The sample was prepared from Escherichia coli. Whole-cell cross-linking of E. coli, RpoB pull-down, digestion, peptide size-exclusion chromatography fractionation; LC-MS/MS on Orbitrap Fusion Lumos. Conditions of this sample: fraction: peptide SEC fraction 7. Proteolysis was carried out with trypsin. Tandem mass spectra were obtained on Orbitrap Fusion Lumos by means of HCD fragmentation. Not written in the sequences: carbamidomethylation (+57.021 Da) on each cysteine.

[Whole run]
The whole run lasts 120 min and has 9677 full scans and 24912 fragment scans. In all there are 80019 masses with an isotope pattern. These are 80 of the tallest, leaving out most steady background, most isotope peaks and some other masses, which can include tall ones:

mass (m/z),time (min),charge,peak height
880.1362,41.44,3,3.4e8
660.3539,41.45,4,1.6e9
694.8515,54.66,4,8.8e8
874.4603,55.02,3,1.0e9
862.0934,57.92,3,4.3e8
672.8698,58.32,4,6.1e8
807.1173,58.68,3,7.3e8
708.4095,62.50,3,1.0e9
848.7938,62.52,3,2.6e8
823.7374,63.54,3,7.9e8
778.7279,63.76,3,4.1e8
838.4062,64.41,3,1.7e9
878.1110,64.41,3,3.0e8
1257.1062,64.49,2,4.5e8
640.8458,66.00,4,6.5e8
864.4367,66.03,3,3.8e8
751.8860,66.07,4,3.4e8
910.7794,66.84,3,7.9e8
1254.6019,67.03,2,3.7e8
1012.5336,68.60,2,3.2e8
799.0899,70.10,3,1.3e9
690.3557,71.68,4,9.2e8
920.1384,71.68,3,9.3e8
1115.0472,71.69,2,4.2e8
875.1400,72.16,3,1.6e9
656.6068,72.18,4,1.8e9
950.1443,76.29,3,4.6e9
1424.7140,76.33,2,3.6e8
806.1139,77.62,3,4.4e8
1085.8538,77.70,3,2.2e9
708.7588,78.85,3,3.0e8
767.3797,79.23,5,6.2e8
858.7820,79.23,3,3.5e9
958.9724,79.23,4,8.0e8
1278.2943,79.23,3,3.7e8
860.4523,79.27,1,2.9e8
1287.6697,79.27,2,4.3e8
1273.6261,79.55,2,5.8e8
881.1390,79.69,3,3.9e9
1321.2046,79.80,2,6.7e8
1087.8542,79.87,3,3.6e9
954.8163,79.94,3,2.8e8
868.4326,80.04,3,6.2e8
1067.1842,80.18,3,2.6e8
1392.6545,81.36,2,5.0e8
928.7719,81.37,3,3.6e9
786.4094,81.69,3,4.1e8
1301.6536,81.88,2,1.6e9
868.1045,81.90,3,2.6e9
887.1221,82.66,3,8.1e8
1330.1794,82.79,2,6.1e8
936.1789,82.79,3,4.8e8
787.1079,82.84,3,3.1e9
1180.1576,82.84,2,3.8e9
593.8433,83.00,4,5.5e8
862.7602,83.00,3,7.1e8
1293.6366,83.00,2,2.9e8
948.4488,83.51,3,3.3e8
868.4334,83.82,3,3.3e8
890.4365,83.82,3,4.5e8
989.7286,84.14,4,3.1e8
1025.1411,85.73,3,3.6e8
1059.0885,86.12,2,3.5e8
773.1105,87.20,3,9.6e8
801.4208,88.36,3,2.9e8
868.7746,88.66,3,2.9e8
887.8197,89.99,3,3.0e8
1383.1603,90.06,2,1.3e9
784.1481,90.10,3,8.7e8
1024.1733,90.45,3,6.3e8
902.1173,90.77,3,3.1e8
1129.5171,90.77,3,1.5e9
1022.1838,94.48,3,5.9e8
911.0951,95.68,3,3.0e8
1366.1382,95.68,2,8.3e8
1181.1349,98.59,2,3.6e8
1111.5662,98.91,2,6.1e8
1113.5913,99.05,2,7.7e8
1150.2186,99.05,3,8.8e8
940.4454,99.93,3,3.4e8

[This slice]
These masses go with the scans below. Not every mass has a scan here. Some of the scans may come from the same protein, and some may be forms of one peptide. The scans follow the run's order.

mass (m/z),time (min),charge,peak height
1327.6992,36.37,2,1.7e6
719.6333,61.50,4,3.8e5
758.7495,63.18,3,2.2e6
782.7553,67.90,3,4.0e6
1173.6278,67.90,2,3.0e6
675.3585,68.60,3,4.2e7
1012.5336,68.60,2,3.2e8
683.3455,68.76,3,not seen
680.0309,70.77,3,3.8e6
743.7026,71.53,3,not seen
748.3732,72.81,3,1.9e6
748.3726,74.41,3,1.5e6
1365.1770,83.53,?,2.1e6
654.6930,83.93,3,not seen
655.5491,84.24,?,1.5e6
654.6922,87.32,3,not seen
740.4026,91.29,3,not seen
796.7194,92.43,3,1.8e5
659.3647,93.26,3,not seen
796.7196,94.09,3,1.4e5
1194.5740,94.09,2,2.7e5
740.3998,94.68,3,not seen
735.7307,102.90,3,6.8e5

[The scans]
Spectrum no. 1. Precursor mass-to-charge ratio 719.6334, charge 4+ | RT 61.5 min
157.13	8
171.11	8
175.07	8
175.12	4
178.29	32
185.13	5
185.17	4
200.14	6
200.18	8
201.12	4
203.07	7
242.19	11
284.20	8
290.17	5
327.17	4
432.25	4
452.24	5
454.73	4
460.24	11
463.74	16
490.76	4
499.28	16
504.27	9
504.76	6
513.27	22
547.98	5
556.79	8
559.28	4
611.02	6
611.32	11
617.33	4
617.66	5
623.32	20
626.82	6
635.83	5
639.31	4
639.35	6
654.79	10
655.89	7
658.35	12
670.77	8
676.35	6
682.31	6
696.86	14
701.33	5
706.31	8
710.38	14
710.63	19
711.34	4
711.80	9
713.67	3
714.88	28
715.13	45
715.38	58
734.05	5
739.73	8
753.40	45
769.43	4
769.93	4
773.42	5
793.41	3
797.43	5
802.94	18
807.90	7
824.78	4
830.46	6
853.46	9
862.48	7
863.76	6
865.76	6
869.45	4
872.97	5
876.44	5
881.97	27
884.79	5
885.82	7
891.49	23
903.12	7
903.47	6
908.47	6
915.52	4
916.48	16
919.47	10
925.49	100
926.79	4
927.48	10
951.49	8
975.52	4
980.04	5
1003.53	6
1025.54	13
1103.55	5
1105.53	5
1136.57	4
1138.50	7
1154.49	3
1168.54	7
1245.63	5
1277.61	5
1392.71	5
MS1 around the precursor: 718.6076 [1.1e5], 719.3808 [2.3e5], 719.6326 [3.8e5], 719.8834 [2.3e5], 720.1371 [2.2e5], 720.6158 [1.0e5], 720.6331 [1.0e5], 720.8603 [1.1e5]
Possible peptides:
#1 DSSLRVPNGVSGTVIDVQVFTRDGVEK at M+1 99%
From: DNA-directed RNA polymerase subunit beta (rpoB, P0A8V4)
Fragment assignments: 432.25 y4, 951.49 y8, 639.35 y11(2+) +VQV, 1392.71 y12 +D, 696.86 y12(2+), 753.40 y13(2+) +I, 802.94 y14(2+) +V, 853.46 y15(2+) +T, 881.97 y16(2+) +G, 925.49 y17(2+) +S, 617.33 y17(3+), 1003.53 y19(2+) +GV, 739.73 y21(3+) +PN, 824.78 y23(3+) +RV, 862.48 y24(3+) +L, 891.49 y25(3+) +S, 203.07 b2 +DS, 559.28 b5 +SLR, 658.35 b6 +V, 869.45 b8 +PN, 463.74 b9(2+) +G, 1025.54 b10 +V, 513.27 b10(2+), 556.79 b11(2+) +S, 635.83 b13(2+) +GT, 872.97 y16-H2O(2+), 916.48 y17-H2O(2+), 908.47 b9-H2O, 454.73 b9-H2O(2+), 504.27 b10-H2O(2+), 504.76 b10-NH3(2+), 626.82 b13-H2O(2+), 676.35 b14-H2O(2+), 175.07 a2, 714.88 p-H2O(4+), 715.13 p-NH3(4+), 201.12 int. SL, 617.66 y17(3+) isotope, 715.38 p-NH3(4+) isotope

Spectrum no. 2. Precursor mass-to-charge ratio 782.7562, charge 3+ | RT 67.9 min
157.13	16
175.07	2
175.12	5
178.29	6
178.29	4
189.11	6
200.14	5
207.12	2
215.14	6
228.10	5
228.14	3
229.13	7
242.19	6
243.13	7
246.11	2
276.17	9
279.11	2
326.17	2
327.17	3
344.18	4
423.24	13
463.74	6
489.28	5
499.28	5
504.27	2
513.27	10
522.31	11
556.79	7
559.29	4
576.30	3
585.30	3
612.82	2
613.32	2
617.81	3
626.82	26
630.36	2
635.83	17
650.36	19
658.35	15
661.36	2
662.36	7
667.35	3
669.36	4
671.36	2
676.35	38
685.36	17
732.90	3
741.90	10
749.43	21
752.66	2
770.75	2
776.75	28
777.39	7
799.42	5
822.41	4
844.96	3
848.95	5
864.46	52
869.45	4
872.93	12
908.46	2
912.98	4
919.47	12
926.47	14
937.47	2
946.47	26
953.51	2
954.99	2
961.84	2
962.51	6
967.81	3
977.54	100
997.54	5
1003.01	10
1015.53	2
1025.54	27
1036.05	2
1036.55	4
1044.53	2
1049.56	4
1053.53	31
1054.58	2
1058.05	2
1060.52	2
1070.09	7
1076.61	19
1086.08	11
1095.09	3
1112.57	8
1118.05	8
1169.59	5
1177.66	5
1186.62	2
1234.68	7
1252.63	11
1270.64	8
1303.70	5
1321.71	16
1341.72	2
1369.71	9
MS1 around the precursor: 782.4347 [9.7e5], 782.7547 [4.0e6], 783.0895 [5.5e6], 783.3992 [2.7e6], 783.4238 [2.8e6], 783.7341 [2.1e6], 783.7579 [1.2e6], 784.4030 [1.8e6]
Possible peptides:
#1 DSSLRVPNGVSGTVIDVQVFTR 99%
From: DNA-directed RNA polymerase subunit beta (rpoB, P0A8V4)
Fragment assignments: 175.12 y1 +R, 276.17 y2 +T, 423.24 y3 +F, 522.31 y4 +V, 650.36 y5 +Q, 749.43 y6 +V, 864.46 y7 +D, 977.54 y8 +I, 489.28 y8(2+), 1076.61 y9 +V, 1177.66 y10 +T, 1234.68 y11 +G, 1321.71 y12 +S, 661.36 y12(2+), 844.96 y16(2+), 559.29 b5, 658.35 b6 +V, 869.45 b8 +PN, 926.47 b9 +G, 463.74 b9(2+), 1025.54 b10 +V, 513.27 b10(2+), 1112.57 b11 +S, 556.79 b11(2+), 1169.59 b12 +G, 585.30 b12(2+), 1270.64 b13 +T, 635.83 b13(2+), 1369.71 b14 +V, 685.36 b14(2+), 741.90 b15(2+) +I, 799.42 b16(2+) +D, 848.95 b17(2+) +V, 912.98 b18(2+) +Q, 962.51 b19(2+) +V, 1036.05 b20(2+) +F, 1303.70 y12-H2O, 908.46 b9-H2O, 504.27 b10-H2O(2+), 576.30 b12-H2O(2+), 1252.63 b13-H2O, 626.82 b13-H2O(2+), 676.35 b14-H2O(2+), 732.90 b15-H2O(2+), 953.51 b19-H2O(2+), 175.07 a2, 630.36 a6, 997.54 a10, 1341.72 a14, 776.75 p-H2O(3+), 200.14 int. VQ-CO, 228.10 int. SGT-H2O, 228.14 int. VQ, 246.11 int. SGT, 1036.55 b20(2+) isotope

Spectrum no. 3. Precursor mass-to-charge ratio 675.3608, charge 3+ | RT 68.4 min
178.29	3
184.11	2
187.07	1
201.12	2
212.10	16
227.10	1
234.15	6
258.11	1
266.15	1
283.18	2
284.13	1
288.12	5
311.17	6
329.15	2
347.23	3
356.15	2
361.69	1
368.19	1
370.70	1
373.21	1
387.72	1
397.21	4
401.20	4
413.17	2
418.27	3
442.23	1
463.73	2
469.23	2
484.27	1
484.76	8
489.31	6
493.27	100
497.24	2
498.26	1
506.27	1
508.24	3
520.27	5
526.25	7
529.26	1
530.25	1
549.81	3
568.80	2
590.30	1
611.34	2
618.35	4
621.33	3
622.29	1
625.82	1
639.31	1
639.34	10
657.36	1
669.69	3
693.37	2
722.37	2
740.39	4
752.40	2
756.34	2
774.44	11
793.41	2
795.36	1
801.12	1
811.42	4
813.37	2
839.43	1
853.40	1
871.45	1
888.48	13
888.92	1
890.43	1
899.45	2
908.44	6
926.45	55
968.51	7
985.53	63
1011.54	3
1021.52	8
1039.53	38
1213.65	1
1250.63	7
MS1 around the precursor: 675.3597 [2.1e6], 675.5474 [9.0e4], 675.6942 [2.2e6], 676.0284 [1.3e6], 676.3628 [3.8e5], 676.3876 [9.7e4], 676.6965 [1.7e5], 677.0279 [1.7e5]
Possible peptides:
#1 LGPEEITADIPNVGEAALSK 99%
From: DNA-directed RNA polymerase subunit beta (rpoB, P0A8V4)
Fragment assignments: 234.15 y2 +SK, 347.23 y3 +L, 418.27 y4 +A, 489.31 y5 +A, 618.35 y6 +E, 774.44 y8 +VG, 387.72 y8(2+), 888.48 y9 +N, 985.53 y10 +P, 493.27 y10(2+), 549.81 y11(2+) +I, 1213.65 y12 +D, 693.37 y14(2+) +TA, 397.21 b4, 526.25 b5 +E, 639.34 b6 +I, 740.39 b7 +T, 811.42 b8 +A, 926.45 b9 +D, 1039.53 b10 +I, 1250.63 b12 +PN, 201.12 y4-NH3(2+), 657.36 y7-H2O, 871.45 y9-NH3, 968.51 y10-NH3, 484.27 y10-H2O(2+), 484.76 y10-NH3(2+), 508.24 b5-H2O, 621.33 b6-H2O, 722.37 b7-H2O, 793.41 b8-H2O, 908.44 b9-H2O, 1021.52 b10-H2O, 498.26 a5, 611.34 a6, 1011.54 a10, 669.69 p-NH3(3+), 184.11 int. PN-CO, 187.07 int. AD, 212.10 int. PN, 227.10 int. PE, 258.11 int. GEA, 284.13 int. GPE, 288.12 int. TAD, 311.17 int. PNV, 329.15 int. GEAA, 356.15 int. PEE, 368.19 int. PNVG, 401.20 int. ITAD, 413.17 int. GPEE, 469.23 int. PEEI, 497.24 int. PNVGE

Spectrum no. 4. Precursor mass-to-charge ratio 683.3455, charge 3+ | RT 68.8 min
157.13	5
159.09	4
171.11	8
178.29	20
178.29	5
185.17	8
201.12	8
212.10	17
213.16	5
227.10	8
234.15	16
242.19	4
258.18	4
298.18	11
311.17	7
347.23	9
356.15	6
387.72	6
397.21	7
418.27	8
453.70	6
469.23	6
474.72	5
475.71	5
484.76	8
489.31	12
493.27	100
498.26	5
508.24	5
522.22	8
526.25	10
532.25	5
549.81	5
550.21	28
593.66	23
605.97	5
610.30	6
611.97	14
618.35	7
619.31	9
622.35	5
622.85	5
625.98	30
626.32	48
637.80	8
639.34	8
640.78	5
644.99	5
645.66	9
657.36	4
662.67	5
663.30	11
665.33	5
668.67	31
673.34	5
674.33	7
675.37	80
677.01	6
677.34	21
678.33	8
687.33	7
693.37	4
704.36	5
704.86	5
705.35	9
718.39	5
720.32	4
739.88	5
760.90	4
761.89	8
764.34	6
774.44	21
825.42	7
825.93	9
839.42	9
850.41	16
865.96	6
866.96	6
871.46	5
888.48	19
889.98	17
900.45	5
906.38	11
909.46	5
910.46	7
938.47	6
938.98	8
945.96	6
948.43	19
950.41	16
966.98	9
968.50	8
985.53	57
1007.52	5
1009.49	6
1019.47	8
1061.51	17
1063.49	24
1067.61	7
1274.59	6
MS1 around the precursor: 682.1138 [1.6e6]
Relative to scan 3, the neutral mass is about 23.95 Da heavier. Recurring here: that scan's y5, y6, y8, y8(2+), y9, y10, y10(2+) and y11(2+). Moved by the same mass, divided by the ion's charge: that scan's b9 to 950.41, b10 to 1063.49, b12 to 1274.59, y14(2+) to 705.35.
Possible peptides:
#1 LGPEEITADIPNVGEAALSK and an aluminium ion in place of three protons (+23.958 Da), position not fixed by the fragments 90%
From: DNA-directed RNA polymerase subunit beta (rpoB, P0A8V4)
Fragment assignments: 234.15 y2 +SK, 347.23 y3 +L, 418.27 y4 +A, 489.31 y5 +A, 618.35 y6 +E, 675.37 y7 +G, 774.44 y8 +V, 387.72 y8(2+), 888.48 y9 +N, 985.53 y10 +P, 493.27 y10(2+), 549.81 y11(2+) +I, 619.31 y12(2+) +D[+23.9581], 705.35 y14(2+) +TA, 761.89 y15(2+) +I, 171.11 b2 +LG, 397.21 b4 +PE, 526.25 b5 +E, 639.34 b6 +I, 950.41 b9 +TAD[+23.9581], 1063.49 b10 +I, 1274.59 b12 +PN, 201.12 y4-NH3(2+), 657.36 y7-H2O, 871.46 y9-NH3, 968.50 y10-NH3, 484.76 y10-NH3(2+), 610.30 y12-H2O(2+), 508.24 b5-H2O, 498.26 a5, 677.34 p-H2O(3+), 212.10 int. PN, 227.10 int. PE, 311.17 int. PNV, 356.15 int. PEE, 469.23 int. PEEI

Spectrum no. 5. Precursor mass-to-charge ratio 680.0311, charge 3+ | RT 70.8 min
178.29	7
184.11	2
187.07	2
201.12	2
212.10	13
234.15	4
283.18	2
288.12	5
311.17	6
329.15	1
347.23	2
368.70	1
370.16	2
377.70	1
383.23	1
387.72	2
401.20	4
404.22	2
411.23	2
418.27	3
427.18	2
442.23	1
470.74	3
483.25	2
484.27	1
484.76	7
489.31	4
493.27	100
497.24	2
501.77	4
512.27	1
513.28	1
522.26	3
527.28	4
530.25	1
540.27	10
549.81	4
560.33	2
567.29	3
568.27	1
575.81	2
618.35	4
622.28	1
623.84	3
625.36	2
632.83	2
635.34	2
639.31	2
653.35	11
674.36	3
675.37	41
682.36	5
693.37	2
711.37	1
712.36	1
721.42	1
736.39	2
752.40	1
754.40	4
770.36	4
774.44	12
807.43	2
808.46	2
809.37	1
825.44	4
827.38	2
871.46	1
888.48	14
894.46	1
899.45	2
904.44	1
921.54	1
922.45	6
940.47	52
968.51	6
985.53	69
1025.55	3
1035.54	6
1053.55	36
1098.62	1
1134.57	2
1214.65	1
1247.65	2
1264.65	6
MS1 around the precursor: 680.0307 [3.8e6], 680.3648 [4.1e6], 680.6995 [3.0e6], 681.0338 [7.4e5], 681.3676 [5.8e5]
Compared with scan 3, the neutral mass is about 14.01 Da heavier. Shared peaks include scan 3's y6, y8, y8(2+), y9, y10, y10(2+), y11(2+) and y14(2+). Moved by the same mass: that scan's b4 to 411.23, b5 to 540.27, b6 to 653.35, b7 to 754.40, b8 to 825.44.
Possible peptides:
#1 LGPE[+14.0157]EITADIPNVGEAALSK 80%
#2 LGPEE[+14.0157]ITADIPNVGEAALSK 5%
Too few site-determining ions to place the modification firmly.
From: DNA-directed RNA polymerase subunit beta (rpoB, P0A8V4)
Fragment assignments for the leading candidate: 234.15 y2 +SK, 347.23 y3 +L, 418.27 y4 +A, 489.31 y5 +A, 618.35 y6 +E, 675.37 y7 +G, 774.44 y8 +V, 387.72 y8(2+), 888.48 y9 +N, 985.53 y10 +P, 493.27 y10(2+), 1098.62 y11 +I, 549.81 y11(2+), 693.37 y14(2+) +TAD, 411.23 b4, 540.27 b5 +E, 653.35 b6 +I, 754.40 b7 +T, 825.44 b8 +A, 940.47 b9 +D, 1053.55 b10 +I, 1264.65 b12 +PN, 201.12 y4-NH3(2+), 871.46 y9-NH3, 968.51 y10-NH3, 484.27 y10-H2O(2+), 484.76 y10-NH3(2+), 522.26 b5-H2O, 635.34 b6-H2O, 736.39 b7-H2O, 807.43 b8-H2O, 922.45 b9-H2O, 1035.54 b10-H2O, 383.23 a4, 512.27 a5, 625.36 a6, 1025.55 a10, 674.36 p-NH3(3+), 184.11 int. PN-CO, 187.07 int. AD, 212.10 int. PN, 288.12 int. TAD, 311.17 int. PNV, 329.15 int. GEAA, 370.16 int. PE[+14.0157]E, 401.20 int. ITAD, 427.18 int. GPE[+14.0157]E, 483.25 int. PE[+14.0157]EI, 497.24 int. PNVGE, 568.27 int. PNVGEA

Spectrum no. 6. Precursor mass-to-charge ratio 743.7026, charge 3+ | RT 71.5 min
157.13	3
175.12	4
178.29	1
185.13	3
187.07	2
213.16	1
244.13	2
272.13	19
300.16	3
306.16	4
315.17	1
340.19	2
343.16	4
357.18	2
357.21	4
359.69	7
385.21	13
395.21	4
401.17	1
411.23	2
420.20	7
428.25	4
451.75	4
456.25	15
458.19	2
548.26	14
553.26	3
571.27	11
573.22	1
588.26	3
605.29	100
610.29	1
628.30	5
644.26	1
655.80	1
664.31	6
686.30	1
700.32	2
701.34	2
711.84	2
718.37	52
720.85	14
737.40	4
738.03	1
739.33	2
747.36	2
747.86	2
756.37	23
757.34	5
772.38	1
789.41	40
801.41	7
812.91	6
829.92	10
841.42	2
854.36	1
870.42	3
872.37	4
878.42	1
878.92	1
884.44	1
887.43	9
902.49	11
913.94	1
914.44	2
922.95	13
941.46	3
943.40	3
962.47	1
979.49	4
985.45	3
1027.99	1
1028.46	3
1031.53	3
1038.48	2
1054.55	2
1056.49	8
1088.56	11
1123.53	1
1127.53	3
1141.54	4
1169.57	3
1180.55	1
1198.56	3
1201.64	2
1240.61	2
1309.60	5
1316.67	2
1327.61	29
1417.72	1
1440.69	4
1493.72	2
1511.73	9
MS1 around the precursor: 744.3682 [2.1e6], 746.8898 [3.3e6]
Possible peptides:
#1 GDVLADGPSTDLGELALGQNMR 99%
From: DNA-directed RNA polymerase subunit beta (rpoB, P0A8V4)
Fragment assignments: 175.12 y1 +R, 306.16 y2 +M, 420.20 y3 +N, 548.26 y4 +Q, 605.29 y5 +G, 718.37 y6 +L, 359.69 y6(2+), 789.41 y7 +A, 395.21 y7(2+), 902.49 y8 +L, 451.75 y8(2+), 1031.53 y9 +E, 1088.56 y10 +G, 1201.64 y11 +L, 1316.67 y12 +D, 1417.72 y13 +T, 801.41 y15(2+) +PS, 829.92 y16(2+) +G, 887.43 y17(2+) +D, 922.95 y18(2+) +A, 979.49 y19(2+) +L, 272.13 b3 +GDV, 385.21 b4 +L, 456.25 b5 +A, 571.27 b6 +D, 628.30 b7 +G, 1028.46 b11, 1141.54 b12 +L, 1198.56 b13 +G, 1327.61 b14 +E, 1440.69 b15 +L, 1511.73 b16 +A, 588.26 y5-NH3, 701.34 y6-NH3, 772.38 y7-NH3, 878.42 y17-H2O(2+), 878.92 y17-NH3(2+), 913.94 y18-H2O(2+), 914.44 y18-NH3(2+), 553.26 b6-H2O, 610.29 b7-H2O, 1123.53 b12-H2O, 1180.55 b13-H2O, 1309.60 b14-H2O, 1493.72 b16-H2O, 244.13 a3, 357.21 a4, 428.25 a5, 738.03 p-NH3(3+), 157.13 int. LA-CO, 185.13 int. LA, 187.07 int. AD, 213.16 int. VL, 300.16 int. LAD, 343.16 int. GPST, 357.18 int. LADG, 401.17 int. PSTD

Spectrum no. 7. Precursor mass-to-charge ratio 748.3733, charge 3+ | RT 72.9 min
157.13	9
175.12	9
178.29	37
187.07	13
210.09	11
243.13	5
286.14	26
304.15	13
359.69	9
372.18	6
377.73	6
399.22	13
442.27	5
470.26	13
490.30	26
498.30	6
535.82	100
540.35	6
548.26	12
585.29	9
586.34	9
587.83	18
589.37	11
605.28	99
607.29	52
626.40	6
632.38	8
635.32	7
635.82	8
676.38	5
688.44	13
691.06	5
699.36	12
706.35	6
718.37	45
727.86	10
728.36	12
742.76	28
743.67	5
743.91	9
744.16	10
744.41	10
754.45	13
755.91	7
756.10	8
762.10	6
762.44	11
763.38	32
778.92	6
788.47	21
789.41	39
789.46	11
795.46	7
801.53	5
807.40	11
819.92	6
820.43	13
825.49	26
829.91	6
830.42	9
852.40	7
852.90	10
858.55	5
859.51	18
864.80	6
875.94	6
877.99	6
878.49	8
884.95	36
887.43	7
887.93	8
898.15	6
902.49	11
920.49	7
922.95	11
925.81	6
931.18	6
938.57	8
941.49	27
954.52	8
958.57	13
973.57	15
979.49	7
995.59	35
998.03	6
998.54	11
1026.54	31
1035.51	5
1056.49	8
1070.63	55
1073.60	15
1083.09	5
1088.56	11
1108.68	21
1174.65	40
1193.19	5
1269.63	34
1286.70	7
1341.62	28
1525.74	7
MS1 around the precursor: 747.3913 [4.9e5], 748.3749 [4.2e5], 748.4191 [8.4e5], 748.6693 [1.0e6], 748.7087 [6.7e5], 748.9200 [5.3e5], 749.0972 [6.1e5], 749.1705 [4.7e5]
Possible peptides: no peptide assigned

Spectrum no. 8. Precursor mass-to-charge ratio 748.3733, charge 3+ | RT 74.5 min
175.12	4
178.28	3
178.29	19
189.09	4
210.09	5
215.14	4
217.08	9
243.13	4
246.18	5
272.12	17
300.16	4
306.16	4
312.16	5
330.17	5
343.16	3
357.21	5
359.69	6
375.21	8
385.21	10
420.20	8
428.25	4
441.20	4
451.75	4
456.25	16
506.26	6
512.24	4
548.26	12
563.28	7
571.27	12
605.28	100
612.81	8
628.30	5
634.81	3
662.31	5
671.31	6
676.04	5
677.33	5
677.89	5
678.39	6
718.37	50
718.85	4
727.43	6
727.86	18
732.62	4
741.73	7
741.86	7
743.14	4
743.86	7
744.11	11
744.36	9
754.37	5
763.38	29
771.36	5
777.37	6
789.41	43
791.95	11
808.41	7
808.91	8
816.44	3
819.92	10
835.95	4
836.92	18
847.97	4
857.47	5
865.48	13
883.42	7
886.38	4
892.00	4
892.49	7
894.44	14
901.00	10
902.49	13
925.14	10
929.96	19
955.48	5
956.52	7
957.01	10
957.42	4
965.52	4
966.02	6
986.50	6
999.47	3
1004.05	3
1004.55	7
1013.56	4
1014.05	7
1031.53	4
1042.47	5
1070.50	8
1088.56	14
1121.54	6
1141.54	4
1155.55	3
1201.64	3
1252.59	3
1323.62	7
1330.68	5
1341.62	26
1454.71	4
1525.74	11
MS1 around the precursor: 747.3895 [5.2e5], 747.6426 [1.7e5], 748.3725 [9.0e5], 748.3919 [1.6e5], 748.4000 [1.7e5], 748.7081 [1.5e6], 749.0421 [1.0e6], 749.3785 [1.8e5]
Possible peptides: no confident match

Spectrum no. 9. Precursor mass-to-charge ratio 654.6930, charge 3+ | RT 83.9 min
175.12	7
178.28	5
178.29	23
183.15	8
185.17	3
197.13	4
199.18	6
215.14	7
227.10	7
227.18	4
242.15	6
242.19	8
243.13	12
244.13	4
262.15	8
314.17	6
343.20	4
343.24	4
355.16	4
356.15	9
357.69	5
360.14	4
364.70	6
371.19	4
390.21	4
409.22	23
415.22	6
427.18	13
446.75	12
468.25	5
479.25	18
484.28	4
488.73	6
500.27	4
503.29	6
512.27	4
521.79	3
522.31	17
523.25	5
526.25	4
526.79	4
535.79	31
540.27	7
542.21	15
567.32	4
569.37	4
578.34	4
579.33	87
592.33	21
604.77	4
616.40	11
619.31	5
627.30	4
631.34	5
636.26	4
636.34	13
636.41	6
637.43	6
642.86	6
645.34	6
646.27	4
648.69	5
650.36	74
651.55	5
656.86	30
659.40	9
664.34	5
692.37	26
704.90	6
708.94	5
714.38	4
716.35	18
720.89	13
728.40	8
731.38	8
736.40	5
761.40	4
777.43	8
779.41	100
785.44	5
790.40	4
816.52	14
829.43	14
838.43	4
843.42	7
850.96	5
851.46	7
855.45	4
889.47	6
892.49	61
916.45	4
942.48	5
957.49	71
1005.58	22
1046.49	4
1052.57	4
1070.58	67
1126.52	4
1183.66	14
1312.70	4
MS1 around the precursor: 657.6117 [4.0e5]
Possible peptides:
#1 KDLSE[+14.0157]ELQILEAGLFSR 45%
#2 KDLSEE[+14.0157]LQILEAGLFSR 45%
Too few site-determining ions to place the modification firmly.
From: DNA-directed RNA polymerase subunit beta (rpoB, P0A8V4)
Fragment assignments for the leading candidate: 175.12 y1 +R, 262.15 y2 +S, 409.22 y3 +F, 522.31 y4 +L, 579.33 y5 +G, 650.36 y6 +A, 779.41 y7 +E, 390.21 y7(2+), 892.49 y8 +L, 446.75 y8(2+), 1005.58 y9 +I, 503.29 y9(2+), 567.32 y10(2+) +Q, 244.13 b2 +KD, 716.35 b6, 829.43 b7 +L, 415.22 b7(2+), 957.49 b8 +Q, 479.25 b8(2+), 1070.58 b9 +I, 535.79 b9(2+), 1183.66 b10 +L, 592.33 b10(2+), 1312.70 b11 +E, 656.86 b11(2+), 692.37 b12(2+) +A, 720.89 b13(2+) +G, 777.43 b14(2+) +L, 850.96 b15(2+) +F, 761.40 y7-H2O, 851.46 y15-NH3(2+), 227.10 b2-NH3, 1052.57 b9-H2O, 526.79 b9-H2O(2+), 648.69 p-H2O(3+), 199.18 int. IL-CO, 215.14 int. EL-CO, 227.18 int. IL, 242.15 int. LQ, 243.13 int. EL, 314.17 int. LEA, 360.14 int. SE[+14.0157]E, 371.19 int. ELQ, 484.28 int. ELQI

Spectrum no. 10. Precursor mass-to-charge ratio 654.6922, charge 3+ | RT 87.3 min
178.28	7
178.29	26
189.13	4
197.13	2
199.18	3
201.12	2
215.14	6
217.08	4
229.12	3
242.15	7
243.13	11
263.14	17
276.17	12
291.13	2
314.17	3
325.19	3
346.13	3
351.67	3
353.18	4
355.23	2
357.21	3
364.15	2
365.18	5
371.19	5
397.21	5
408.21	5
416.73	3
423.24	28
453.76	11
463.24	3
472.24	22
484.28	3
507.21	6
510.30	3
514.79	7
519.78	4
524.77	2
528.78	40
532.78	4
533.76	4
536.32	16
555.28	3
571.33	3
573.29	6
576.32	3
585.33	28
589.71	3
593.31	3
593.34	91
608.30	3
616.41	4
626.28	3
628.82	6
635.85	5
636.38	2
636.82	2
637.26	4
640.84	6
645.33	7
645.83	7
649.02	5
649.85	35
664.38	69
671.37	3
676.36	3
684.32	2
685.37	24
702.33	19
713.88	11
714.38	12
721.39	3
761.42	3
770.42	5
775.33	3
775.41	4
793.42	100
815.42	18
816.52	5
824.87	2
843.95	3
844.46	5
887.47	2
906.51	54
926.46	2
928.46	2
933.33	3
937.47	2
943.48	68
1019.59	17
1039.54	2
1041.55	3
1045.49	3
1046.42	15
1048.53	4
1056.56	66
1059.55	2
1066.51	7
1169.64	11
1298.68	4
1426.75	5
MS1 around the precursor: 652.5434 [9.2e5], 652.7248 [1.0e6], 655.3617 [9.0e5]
Possible peptides:
#1 KDLSEELQILEAGLFSR[+14.0157] 90%
From: DNA-directed RNA polymerase subunit beta (rpoB, P0A8V4)
Fragment assignments: 189.13 y1 +R[+14.0157], 276.17 y2 +S, 423.24 y3 +F, 536.32 y4 +L, 593.34 y5 +G, 664.38 y6 +A, 793.42 y7 +E, 397.21 y7(2+), 906.51 y8 +L, 453.76 y8(2+), 1019.59 y9 +I, 510.30 y9(2+), 357.21 b3 +KDL, 573.29 b5 +SE, 702.33 b6 +E, 351.67 b6(2+), 815.42 b7 +L, 408.21 b7(2+), 943.48 b8 +Q, 472.24 b8(2+), 1056.56 b9 +I, 528.78 b9(2+), 1169.64 b10 +L, 585.33 b10(2+), 1298.68 b11 +E, 649.85 b11(2+), 685.37 b12(2+) +A, 1426.75 b13 +G, 713.88 b13(2+), 770.42 b14(2+) +L, 843.95 b15(2+) +F, 887.47 b16(2+) +S, 576.32 y5-NH3, 775.41 y7-H2O, 555.28 b5-H2O, 684.32 b6-H2O, 463.24 b8-H2O(2+), 1039.54 b9-NH3, 519.78 b9-H2O(2+), 640.84 b11-H2O(2+), 676.36 b12-H2O(2+), 761.42 b14-H2O(2+), 649.02 p-NH3(3+), 201.12 int. LS, 215.14 int. EL-CO, 217.08 int. SE, 229.12 int. DL, 242.15 int. LQ, 243.13 int. EL, 314.17 int. LEA, 346.13 int. SEE, 353.18 int. ELQ-H2O, 355.23 int. LQI, 371.19 int. ELQ, 484.28 int. ELQI, 714.38 b13(2+) isotope, 844.46 b15(2+) isotope

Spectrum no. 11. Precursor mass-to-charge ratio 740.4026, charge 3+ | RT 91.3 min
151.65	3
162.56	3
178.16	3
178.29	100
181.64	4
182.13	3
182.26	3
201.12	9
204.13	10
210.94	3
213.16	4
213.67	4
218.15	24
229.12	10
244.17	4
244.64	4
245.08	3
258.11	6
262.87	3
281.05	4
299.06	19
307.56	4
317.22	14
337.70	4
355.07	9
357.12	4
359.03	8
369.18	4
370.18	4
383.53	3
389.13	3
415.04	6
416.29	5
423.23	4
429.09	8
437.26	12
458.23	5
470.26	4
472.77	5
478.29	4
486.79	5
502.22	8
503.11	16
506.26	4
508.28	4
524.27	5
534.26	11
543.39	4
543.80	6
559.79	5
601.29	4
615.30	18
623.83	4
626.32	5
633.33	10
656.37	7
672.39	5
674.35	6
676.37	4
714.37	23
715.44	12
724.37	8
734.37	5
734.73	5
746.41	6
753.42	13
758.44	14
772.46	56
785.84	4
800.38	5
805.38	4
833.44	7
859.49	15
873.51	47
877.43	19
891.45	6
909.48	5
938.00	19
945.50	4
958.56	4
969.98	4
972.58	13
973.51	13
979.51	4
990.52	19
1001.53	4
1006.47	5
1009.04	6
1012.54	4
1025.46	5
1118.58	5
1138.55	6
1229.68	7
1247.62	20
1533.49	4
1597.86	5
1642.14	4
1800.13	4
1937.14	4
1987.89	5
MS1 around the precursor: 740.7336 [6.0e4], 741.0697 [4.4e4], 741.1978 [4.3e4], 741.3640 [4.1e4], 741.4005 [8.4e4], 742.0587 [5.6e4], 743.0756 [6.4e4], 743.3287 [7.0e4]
Possible peptides: not identified

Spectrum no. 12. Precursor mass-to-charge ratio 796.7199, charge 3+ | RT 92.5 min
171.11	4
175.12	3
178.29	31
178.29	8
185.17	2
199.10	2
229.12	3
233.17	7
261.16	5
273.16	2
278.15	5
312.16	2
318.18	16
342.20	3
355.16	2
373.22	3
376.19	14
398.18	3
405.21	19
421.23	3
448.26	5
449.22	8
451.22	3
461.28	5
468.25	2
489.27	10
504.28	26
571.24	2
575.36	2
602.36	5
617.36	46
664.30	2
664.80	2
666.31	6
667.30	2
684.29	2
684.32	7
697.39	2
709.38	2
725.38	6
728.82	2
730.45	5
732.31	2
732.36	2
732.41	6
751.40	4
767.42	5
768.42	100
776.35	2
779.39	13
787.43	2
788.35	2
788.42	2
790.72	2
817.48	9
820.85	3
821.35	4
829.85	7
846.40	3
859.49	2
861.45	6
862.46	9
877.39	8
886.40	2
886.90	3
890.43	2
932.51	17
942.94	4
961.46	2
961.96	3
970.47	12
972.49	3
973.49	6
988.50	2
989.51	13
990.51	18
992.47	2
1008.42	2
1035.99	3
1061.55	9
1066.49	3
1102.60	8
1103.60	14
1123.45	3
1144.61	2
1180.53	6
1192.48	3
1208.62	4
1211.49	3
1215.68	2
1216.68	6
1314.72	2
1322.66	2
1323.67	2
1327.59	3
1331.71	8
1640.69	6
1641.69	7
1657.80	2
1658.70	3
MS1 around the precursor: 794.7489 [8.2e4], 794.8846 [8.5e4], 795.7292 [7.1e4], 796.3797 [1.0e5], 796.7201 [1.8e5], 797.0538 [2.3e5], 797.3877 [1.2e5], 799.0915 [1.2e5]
Possible peptides:
#1 VAFMPWNGYNFEDSILVSE[+14.0157]R 70%
From: DNA-directed RNA polymerase subunit beta (rpoB, P0A8V4), if the peptide is right
Fragment assignments: 175.12 y1 +R, 405.21 y3 +SE[+14.0157], 504.28 y4 +V, 617.36 y5 +L, 730.45 y6 +I, 817.48 y7 +S, 932.51 y8 +D, 1061.55 y9 +E, 1208.62 y10 +F, 1322.66 y11 +N, 970.47 y16(2+), 1035.99 y17(2+) +M, 171.11 b2 +VA, 318.18 b3 +F, 449.22 b4 +M, 732.36 b6 +PW, 846.40 b7 +N, 1066.49 b9 +GY, 1180.53 b10 +N, 1327.59 b11 +F, 1658.70 b14 +EDS, 961.46 y16-H2O(2+), 961.96 y16-NH3(2+), 886.40 b8-NH3, 1640.69 b14-H2O, 421.23 a4, 790.72 p-H2O(3+), 398.18 int. PWN, 732.31 int. PWNGYN, 1323.67 y11 isotope, 1641.69 b14-H2O isotope

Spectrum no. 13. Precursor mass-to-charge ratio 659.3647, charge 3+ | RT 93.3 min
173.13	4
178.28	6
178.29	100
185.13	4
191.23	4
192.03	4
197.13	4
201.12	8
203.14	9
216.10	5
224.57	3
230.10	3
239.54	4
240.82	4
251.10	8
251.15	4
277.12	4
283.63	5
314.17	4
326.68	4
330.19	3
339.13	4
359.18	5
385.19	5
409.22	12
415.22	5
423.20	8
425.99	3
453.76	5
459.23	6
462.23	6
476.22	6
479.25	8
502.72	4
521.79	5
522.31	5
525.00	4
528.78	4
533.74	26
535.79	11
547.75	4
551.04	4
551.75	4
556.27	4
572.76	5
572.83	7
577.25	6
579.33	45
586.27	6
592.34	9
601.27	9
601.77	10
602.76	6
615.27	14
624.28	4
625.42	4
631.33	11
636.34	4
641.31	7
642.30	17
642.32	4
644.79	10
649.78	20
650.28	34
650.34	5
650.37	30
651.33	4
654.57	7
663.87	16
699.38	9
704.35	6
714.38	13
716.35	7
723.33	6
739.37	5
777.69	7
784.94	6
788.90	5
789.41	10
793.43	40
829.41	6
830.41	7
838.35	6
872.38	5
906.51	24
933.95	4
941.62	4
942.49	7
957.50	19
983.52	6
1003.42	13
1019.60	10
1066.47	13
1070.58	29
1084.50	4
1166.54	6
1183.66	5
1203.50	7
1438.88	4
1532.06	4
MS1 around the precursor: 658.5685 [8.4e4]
Possible peptides:
#1 KDLSEE[+14.0157]LQILE[+14.0157]AGLFSR 50%
#2 KDLSE[+14.0157]ELQILE[+14.0157]AGLFSR 25%
#3 KD[+14.0157]LSEELQILE[+14.0157]AGLFSR 10%
Too few site-determining ions to place the modification firmly.
From: DNA-directed RNA polymerase subunit beta (rpoB, P0A8V4)
Fragment assignments for the leading candidate: 409.22 y3 +FSR, 522.31 y4 +L, 579.33 y5 +G, 650.37 y6 +A, 793.43 y7 +E[+14.0157], 906.51 y8 +L, 453.76 y8(2+), 1019.60 y9 +I, 716.35 b6, 415.22 b7(2+) +L, 957.50 b8 +Q, 479.25 b8(2+), 1070.58 b9 +I, 535.79 b9(2+), 1183.66 b10 +L, 592.34 b10(2+), 663.87 b11(2+) +E[+14.0157], 699.38 b12(2+) +A

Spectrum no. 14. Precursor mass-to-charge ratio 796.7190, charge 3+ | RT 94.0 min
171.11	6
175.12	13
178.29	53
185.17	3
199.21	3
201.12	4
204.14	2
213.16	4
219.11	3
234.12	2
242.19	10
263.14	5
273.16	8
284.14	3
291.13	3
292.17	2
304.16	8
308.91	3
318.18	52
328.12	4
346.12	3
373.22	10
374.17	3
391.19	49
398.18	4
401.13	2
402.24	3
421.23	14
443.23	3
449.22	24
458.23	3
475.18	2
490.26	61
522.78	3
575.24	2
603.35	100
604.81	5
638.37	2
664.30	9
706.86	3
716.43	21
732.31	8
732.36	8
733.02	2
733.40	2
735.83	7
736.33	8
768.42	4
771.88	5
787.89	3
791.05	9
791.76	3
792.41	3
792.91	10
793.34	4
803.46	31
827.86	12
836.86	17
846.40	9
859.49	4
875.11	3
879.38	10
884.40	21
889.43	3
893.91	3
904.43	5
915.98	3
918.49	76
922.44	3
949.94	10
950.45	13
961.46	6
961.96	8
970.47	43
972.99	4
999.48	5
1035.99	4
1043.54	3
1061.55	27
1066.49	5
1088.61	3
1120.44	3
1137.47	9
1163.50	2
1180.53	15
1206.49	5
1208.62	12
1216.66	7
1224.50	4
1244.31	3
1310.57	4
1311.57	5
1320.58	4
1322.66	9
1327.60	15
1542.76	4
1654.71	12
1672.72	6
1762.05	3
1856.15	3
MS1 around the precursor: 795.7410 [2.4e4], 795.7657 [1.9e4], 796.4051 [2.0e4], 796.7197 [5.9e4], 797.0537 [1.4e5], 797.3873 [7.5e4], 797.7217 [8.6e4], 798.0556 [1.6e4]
Possible peptides:
#1 VAFMPWNGYNFE[+14.0157]DSILVSER 90%
From: DNA-directed RNA polymerase subunit beta (rpoB, P0A8V4)
Fragment assignments: 175.12 y1 +R, 304.16 y2 +E, 391.19 y3 +S, 490.26 y4 +V, 603.35 y5 +L, 716.43 y6 +I, 803.46 y7 +S, 402.24 y7(2+), 918.49 y8 +D, 1061.55 y9 +E[+14.0157], 1208.62 y10 +F, 604.81 y10(2+), 1322.66 y11 +N, 1542.76 y13 +GY, 771.88 y13(2+), 970.47 y16(2+) +PWN, 1035.99 y17(2+) +M, 171.11 b2 +VA, 318.18 b3 +F, 449.22 b4 +M, 732.36 b6 +PW, 846.40 b7 +N, 1066.49 b9 +GY, 1180.53 b10 +N, 1327.60 b11 +F, 1672.72 b14 +E[+14.0157]DS, 374.17 y3-NH3, 1043.54 y9-H2O, 961.46 y16-H2O(2+), 961.96 y16-NH3(2+), 1163.50 b10-NH3, 1310.57 b11-NH3, 1654.71 b14-H2O, 421.23 a4, 791.05 p-NH3(3+), 185.17 int. LV-CO, 201.12 int. SI, 213.16 int. LV, 219.11 int. AF, 263.14 int. FE[+14.0157]-CO, 284.14 int. PW, 291.13 int. FE[+14.0157], 328.12 int. E[+14.0157]DS-H2O, 346.12 int. E[+14.0157]DS, 398.18 int. PWN, 732.31 int. PWNGYN, 1311.57 b11-NH3 isotope

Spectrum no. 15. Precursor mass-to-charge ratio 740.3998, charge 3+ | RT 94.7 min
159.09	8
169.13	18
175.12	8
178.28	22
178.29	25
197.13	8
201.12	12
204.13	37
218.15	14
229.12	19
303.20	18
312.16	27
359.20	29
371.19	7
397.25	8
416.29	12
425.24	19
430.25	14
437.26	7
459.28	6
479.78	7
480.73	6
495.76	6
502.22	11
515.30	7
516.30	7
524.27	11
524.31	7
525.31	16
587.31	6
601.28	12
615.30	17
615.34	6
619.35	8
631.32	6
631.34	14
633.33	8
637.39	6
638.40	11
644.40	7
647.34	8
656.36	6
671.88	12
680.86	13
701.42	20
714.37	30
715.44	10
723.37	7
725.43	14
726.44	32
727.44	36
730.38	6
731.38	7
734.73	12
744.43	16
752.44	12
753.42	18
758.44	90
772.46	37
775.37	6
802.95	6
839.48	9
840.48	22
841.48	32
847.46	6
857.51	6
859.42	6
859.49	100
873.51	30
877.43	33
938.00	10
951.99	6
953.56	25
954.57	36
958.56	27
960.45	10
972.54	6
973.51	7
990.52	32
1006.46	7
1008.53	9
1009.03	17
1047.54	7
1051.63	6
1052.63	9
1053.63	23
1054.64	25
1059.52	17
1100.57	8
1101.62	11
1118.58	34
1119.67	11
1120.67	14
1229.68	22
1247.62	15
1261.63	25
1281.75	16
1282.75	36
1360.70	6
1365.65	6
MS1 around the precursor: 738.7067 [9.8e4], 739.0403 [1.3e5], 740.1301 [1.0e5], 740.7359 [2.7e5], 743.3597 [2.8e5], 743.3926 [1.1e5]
Possible peptides:
#1 LDESGIVYIGAE[+14.0157]VTGGDILVGK 90%
From: DNA-directed RNA polymerase subunit beta (rpoB, P0A8V4)
Fragment assignments: 204.13 y2 +GK, 303.20 y3 +V, 416.29 y4 +L, 644.40 y6 +DI, 701.42 y7 +G, 758.44 y8 +G, 859.49 y9 +T, 430.25 y9(2+), 958.56 y10 +V, 479.78 y10(2+), 1101.62 y11 +E[+14.0157], 1229.68 y13 +GA, 615.34 y13(2+), 671.88 y14(2+) +I, 753.42 y15(2+) +Y, 802.95 y16(2+) +V, 229.12 b2 +LD, 502.22 b5 +ESG, 615.30 b6 +I, 714.37 b7 +V, 877.43 b8 +Y, 990.52 b9 +I, 1047.54 b10 +G, 1118.58 b11 +A, 1261.63 b12 +E[+14.0157], 1360.70 b13 +V, 841.48 y9-H2O, 859.42 b8-H2O, 1100.57 b11-H2O, 201.12 a2, 587.31 a6, 734.73 p-NH3(3+), 371.19 int. GAE[+14.0157]V

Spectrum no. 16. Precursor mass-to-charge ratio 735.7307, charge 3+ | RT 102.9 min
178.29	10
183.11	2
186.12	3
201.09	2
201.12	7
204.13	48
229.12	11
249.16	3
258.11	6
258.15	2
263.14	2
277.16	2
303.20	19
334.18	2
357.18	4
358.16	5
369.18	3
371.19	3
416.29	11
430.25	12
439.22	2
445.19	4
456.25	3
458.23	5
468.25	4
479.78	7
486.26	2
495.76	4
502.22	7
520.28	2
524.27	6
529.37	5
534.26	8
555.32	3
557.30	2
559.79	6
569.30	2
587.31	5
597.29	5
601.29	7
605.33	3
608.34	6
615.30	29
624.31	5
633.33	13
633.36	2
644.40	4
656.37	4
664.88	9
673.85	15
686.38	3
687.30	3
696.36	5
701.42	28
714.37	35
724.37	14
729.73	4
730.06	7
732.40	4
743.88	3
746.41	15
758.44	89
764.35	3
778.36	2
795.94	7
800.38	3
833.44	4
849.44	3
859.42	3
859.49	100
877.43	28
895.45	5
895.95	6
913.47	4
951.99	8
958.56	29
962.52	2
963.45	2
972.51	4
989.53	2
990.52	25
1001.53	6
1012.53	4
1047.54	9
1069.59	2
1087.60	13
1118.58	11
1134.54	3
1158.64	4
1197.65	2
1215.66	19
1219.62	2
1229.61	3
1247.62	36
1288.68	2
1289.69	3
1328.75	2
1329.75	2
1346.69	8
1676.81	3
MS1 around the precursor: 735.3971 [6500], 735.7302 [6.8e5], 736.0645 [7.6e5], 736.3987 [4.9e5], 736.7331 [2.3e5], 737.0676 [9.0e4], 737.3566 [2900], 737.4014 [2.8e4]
Relative to scan 15, the neutral mass is about 14.01 Da lighter. Recurring here: scan 15's y4, y6, y7, y8, y9, y9(2+), y10 and y10(2+). Moved by the same mass, divided by the ion's charge: scan 15's b12 to 1247.62, b13 to 1346.69, y11 to 1087.60, y13 to 1215.66, y13(2+) to 608.34.
Possible peptides:
#1 LDESGIVYIGAEVTGGDILVGK 99%
From: DNA-directed RNA polymerase subunit beta (rpoB, P0A8V4)
Fragment assignments: 204.13 y2 +GK, 303.20 y3 +V, 416.29 y4 +L, 529.37 y5 +I, 644.40 y6 +D, 701.42 y7 +G, 758.44 y8 +G, 859.49 y9 +T, 430.25 y9(2+), 958.56 y10 +V, 479.78 y10(2+), 1087.60 y11 +E, 1158.64 y12 +A, 1215.66 y13 +G, 608.34 y13(2+), 1328.75 y14 +I, 664.88 y14(2+), 746.41 y15(2+) +Y, 795.94 y16(2+) +V, 229.12 b2 +LD, 358.16 b3 +E, 445.19 b4 +S, 502.22 b5 +G, 615.30 b6 +I, 714.37 b7 +V, 877.43 b8 +Y, 990.52 b9 +I, 1047.54 b10 +G, 1118.58 b11 +A, 1247.62 b12 +E, 1346.69 b13 +V, 1676.81 b17, 186.12 y2-H2O, 1069.59 y11-H2O, 1197.65 y13-H2O, 656.37 y14-NH3(2+), 597.29 b6-H2O, 696.36 b7-H2O, 859.42 b8-H2O, 972.51 b9-H2O, 1229.61 b12-H2O, 201.12 a2, 587.31 a6, 686.38 a7, 849.44 a8, 962.52 a9, 1219.62 a12, 729.73 p-H2O(3+), 730.06 p-NH3(3+), 201.09 int. AE, 249.16 int. YI-CO, 258.11 int. GAE, 258.15 int. SGI, 263.14 int. VY, 277.16 int. YI, 334.18 int. YIG, 357.18 int. GAEV, 371.19 int. IGAE, 1329.75 y14 isotope

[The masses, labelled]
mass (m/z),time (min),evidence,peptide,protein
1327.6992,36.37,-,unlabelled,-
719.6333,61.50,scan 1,DSSLRVPNGVSGTVIDVQVFTRDGVEK at M+1,rpoB
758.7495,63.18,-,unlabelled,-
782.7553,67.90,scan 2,DSSLRVPNGVSGTVIDVQVFTR,rpoB
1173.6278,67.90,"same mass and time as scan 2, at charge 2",DSSLRVPNGVSGTVIDVQVFTR,rpoB
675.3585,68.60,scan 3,LGPEEITADIPNVGEAALSK,rpoB
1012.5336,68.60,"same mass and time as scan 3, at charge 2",LGPEEITADIPNVGEAALSK,rpoB
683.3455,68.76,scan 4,"LGPEEITADIPNVGEAALSK plus an aluminium ion in place of three protons (+23.958 Da), site not determined",rpoB
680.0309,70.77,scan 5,LGPE[+14.0157]EITADIPNVGEAALSK (site uncertain),rpoB
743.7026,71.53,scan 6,GDVLADGPSTDLGELALGQNMR,rpoB
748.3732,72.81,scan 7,unlabelled,-
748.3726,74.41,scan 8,unlabelled,-
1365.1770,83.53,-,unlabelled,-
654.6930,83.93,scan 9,KDLSE[+14.0157]ELQILEAGLFSR (site uncertain),rpoB
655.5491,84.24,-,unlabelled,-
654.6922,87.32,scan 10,KDLSEELQILEAGLFSR[+14.0157],rpoB
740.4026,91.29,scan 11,unlabelled,-
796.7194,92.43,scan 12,VAFMPWNGYNFEDSILVSE[+14.0157]R (uncertain),"rpoB, if the peptide is right"
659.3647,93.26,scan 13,KDLSEE[+14.0157]LQILE[+14.0157]AGLFSR (site uncertain),rpoB
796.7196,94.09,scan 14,VAFMPWNGYNFE[+14.0157]DSILVSER,rpoB
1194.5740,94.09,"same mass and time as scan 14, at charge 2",VAFMPWNGYNFE[+14.0157]DSILVSER,rpoB
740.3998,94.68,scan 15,LDESGIVYIGAE[+14.0157]VTGGDILVGK,rpoB
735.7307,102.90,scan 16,LDESGIVYIGAEVTGGDILVGK,rpoB

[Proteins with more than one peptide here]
- Scans 1, 2, 3, 4, 5, 6, 9, 10, 13, 14, 15 and 16: 7 peptides of DNA-directed RNA polymerase subunit beta (rpoB, P0A8V4). These scans cover residues 780-821, 845-886, 915-941 and 958-974 of its 1342 residues. Scan 12 may belong here too.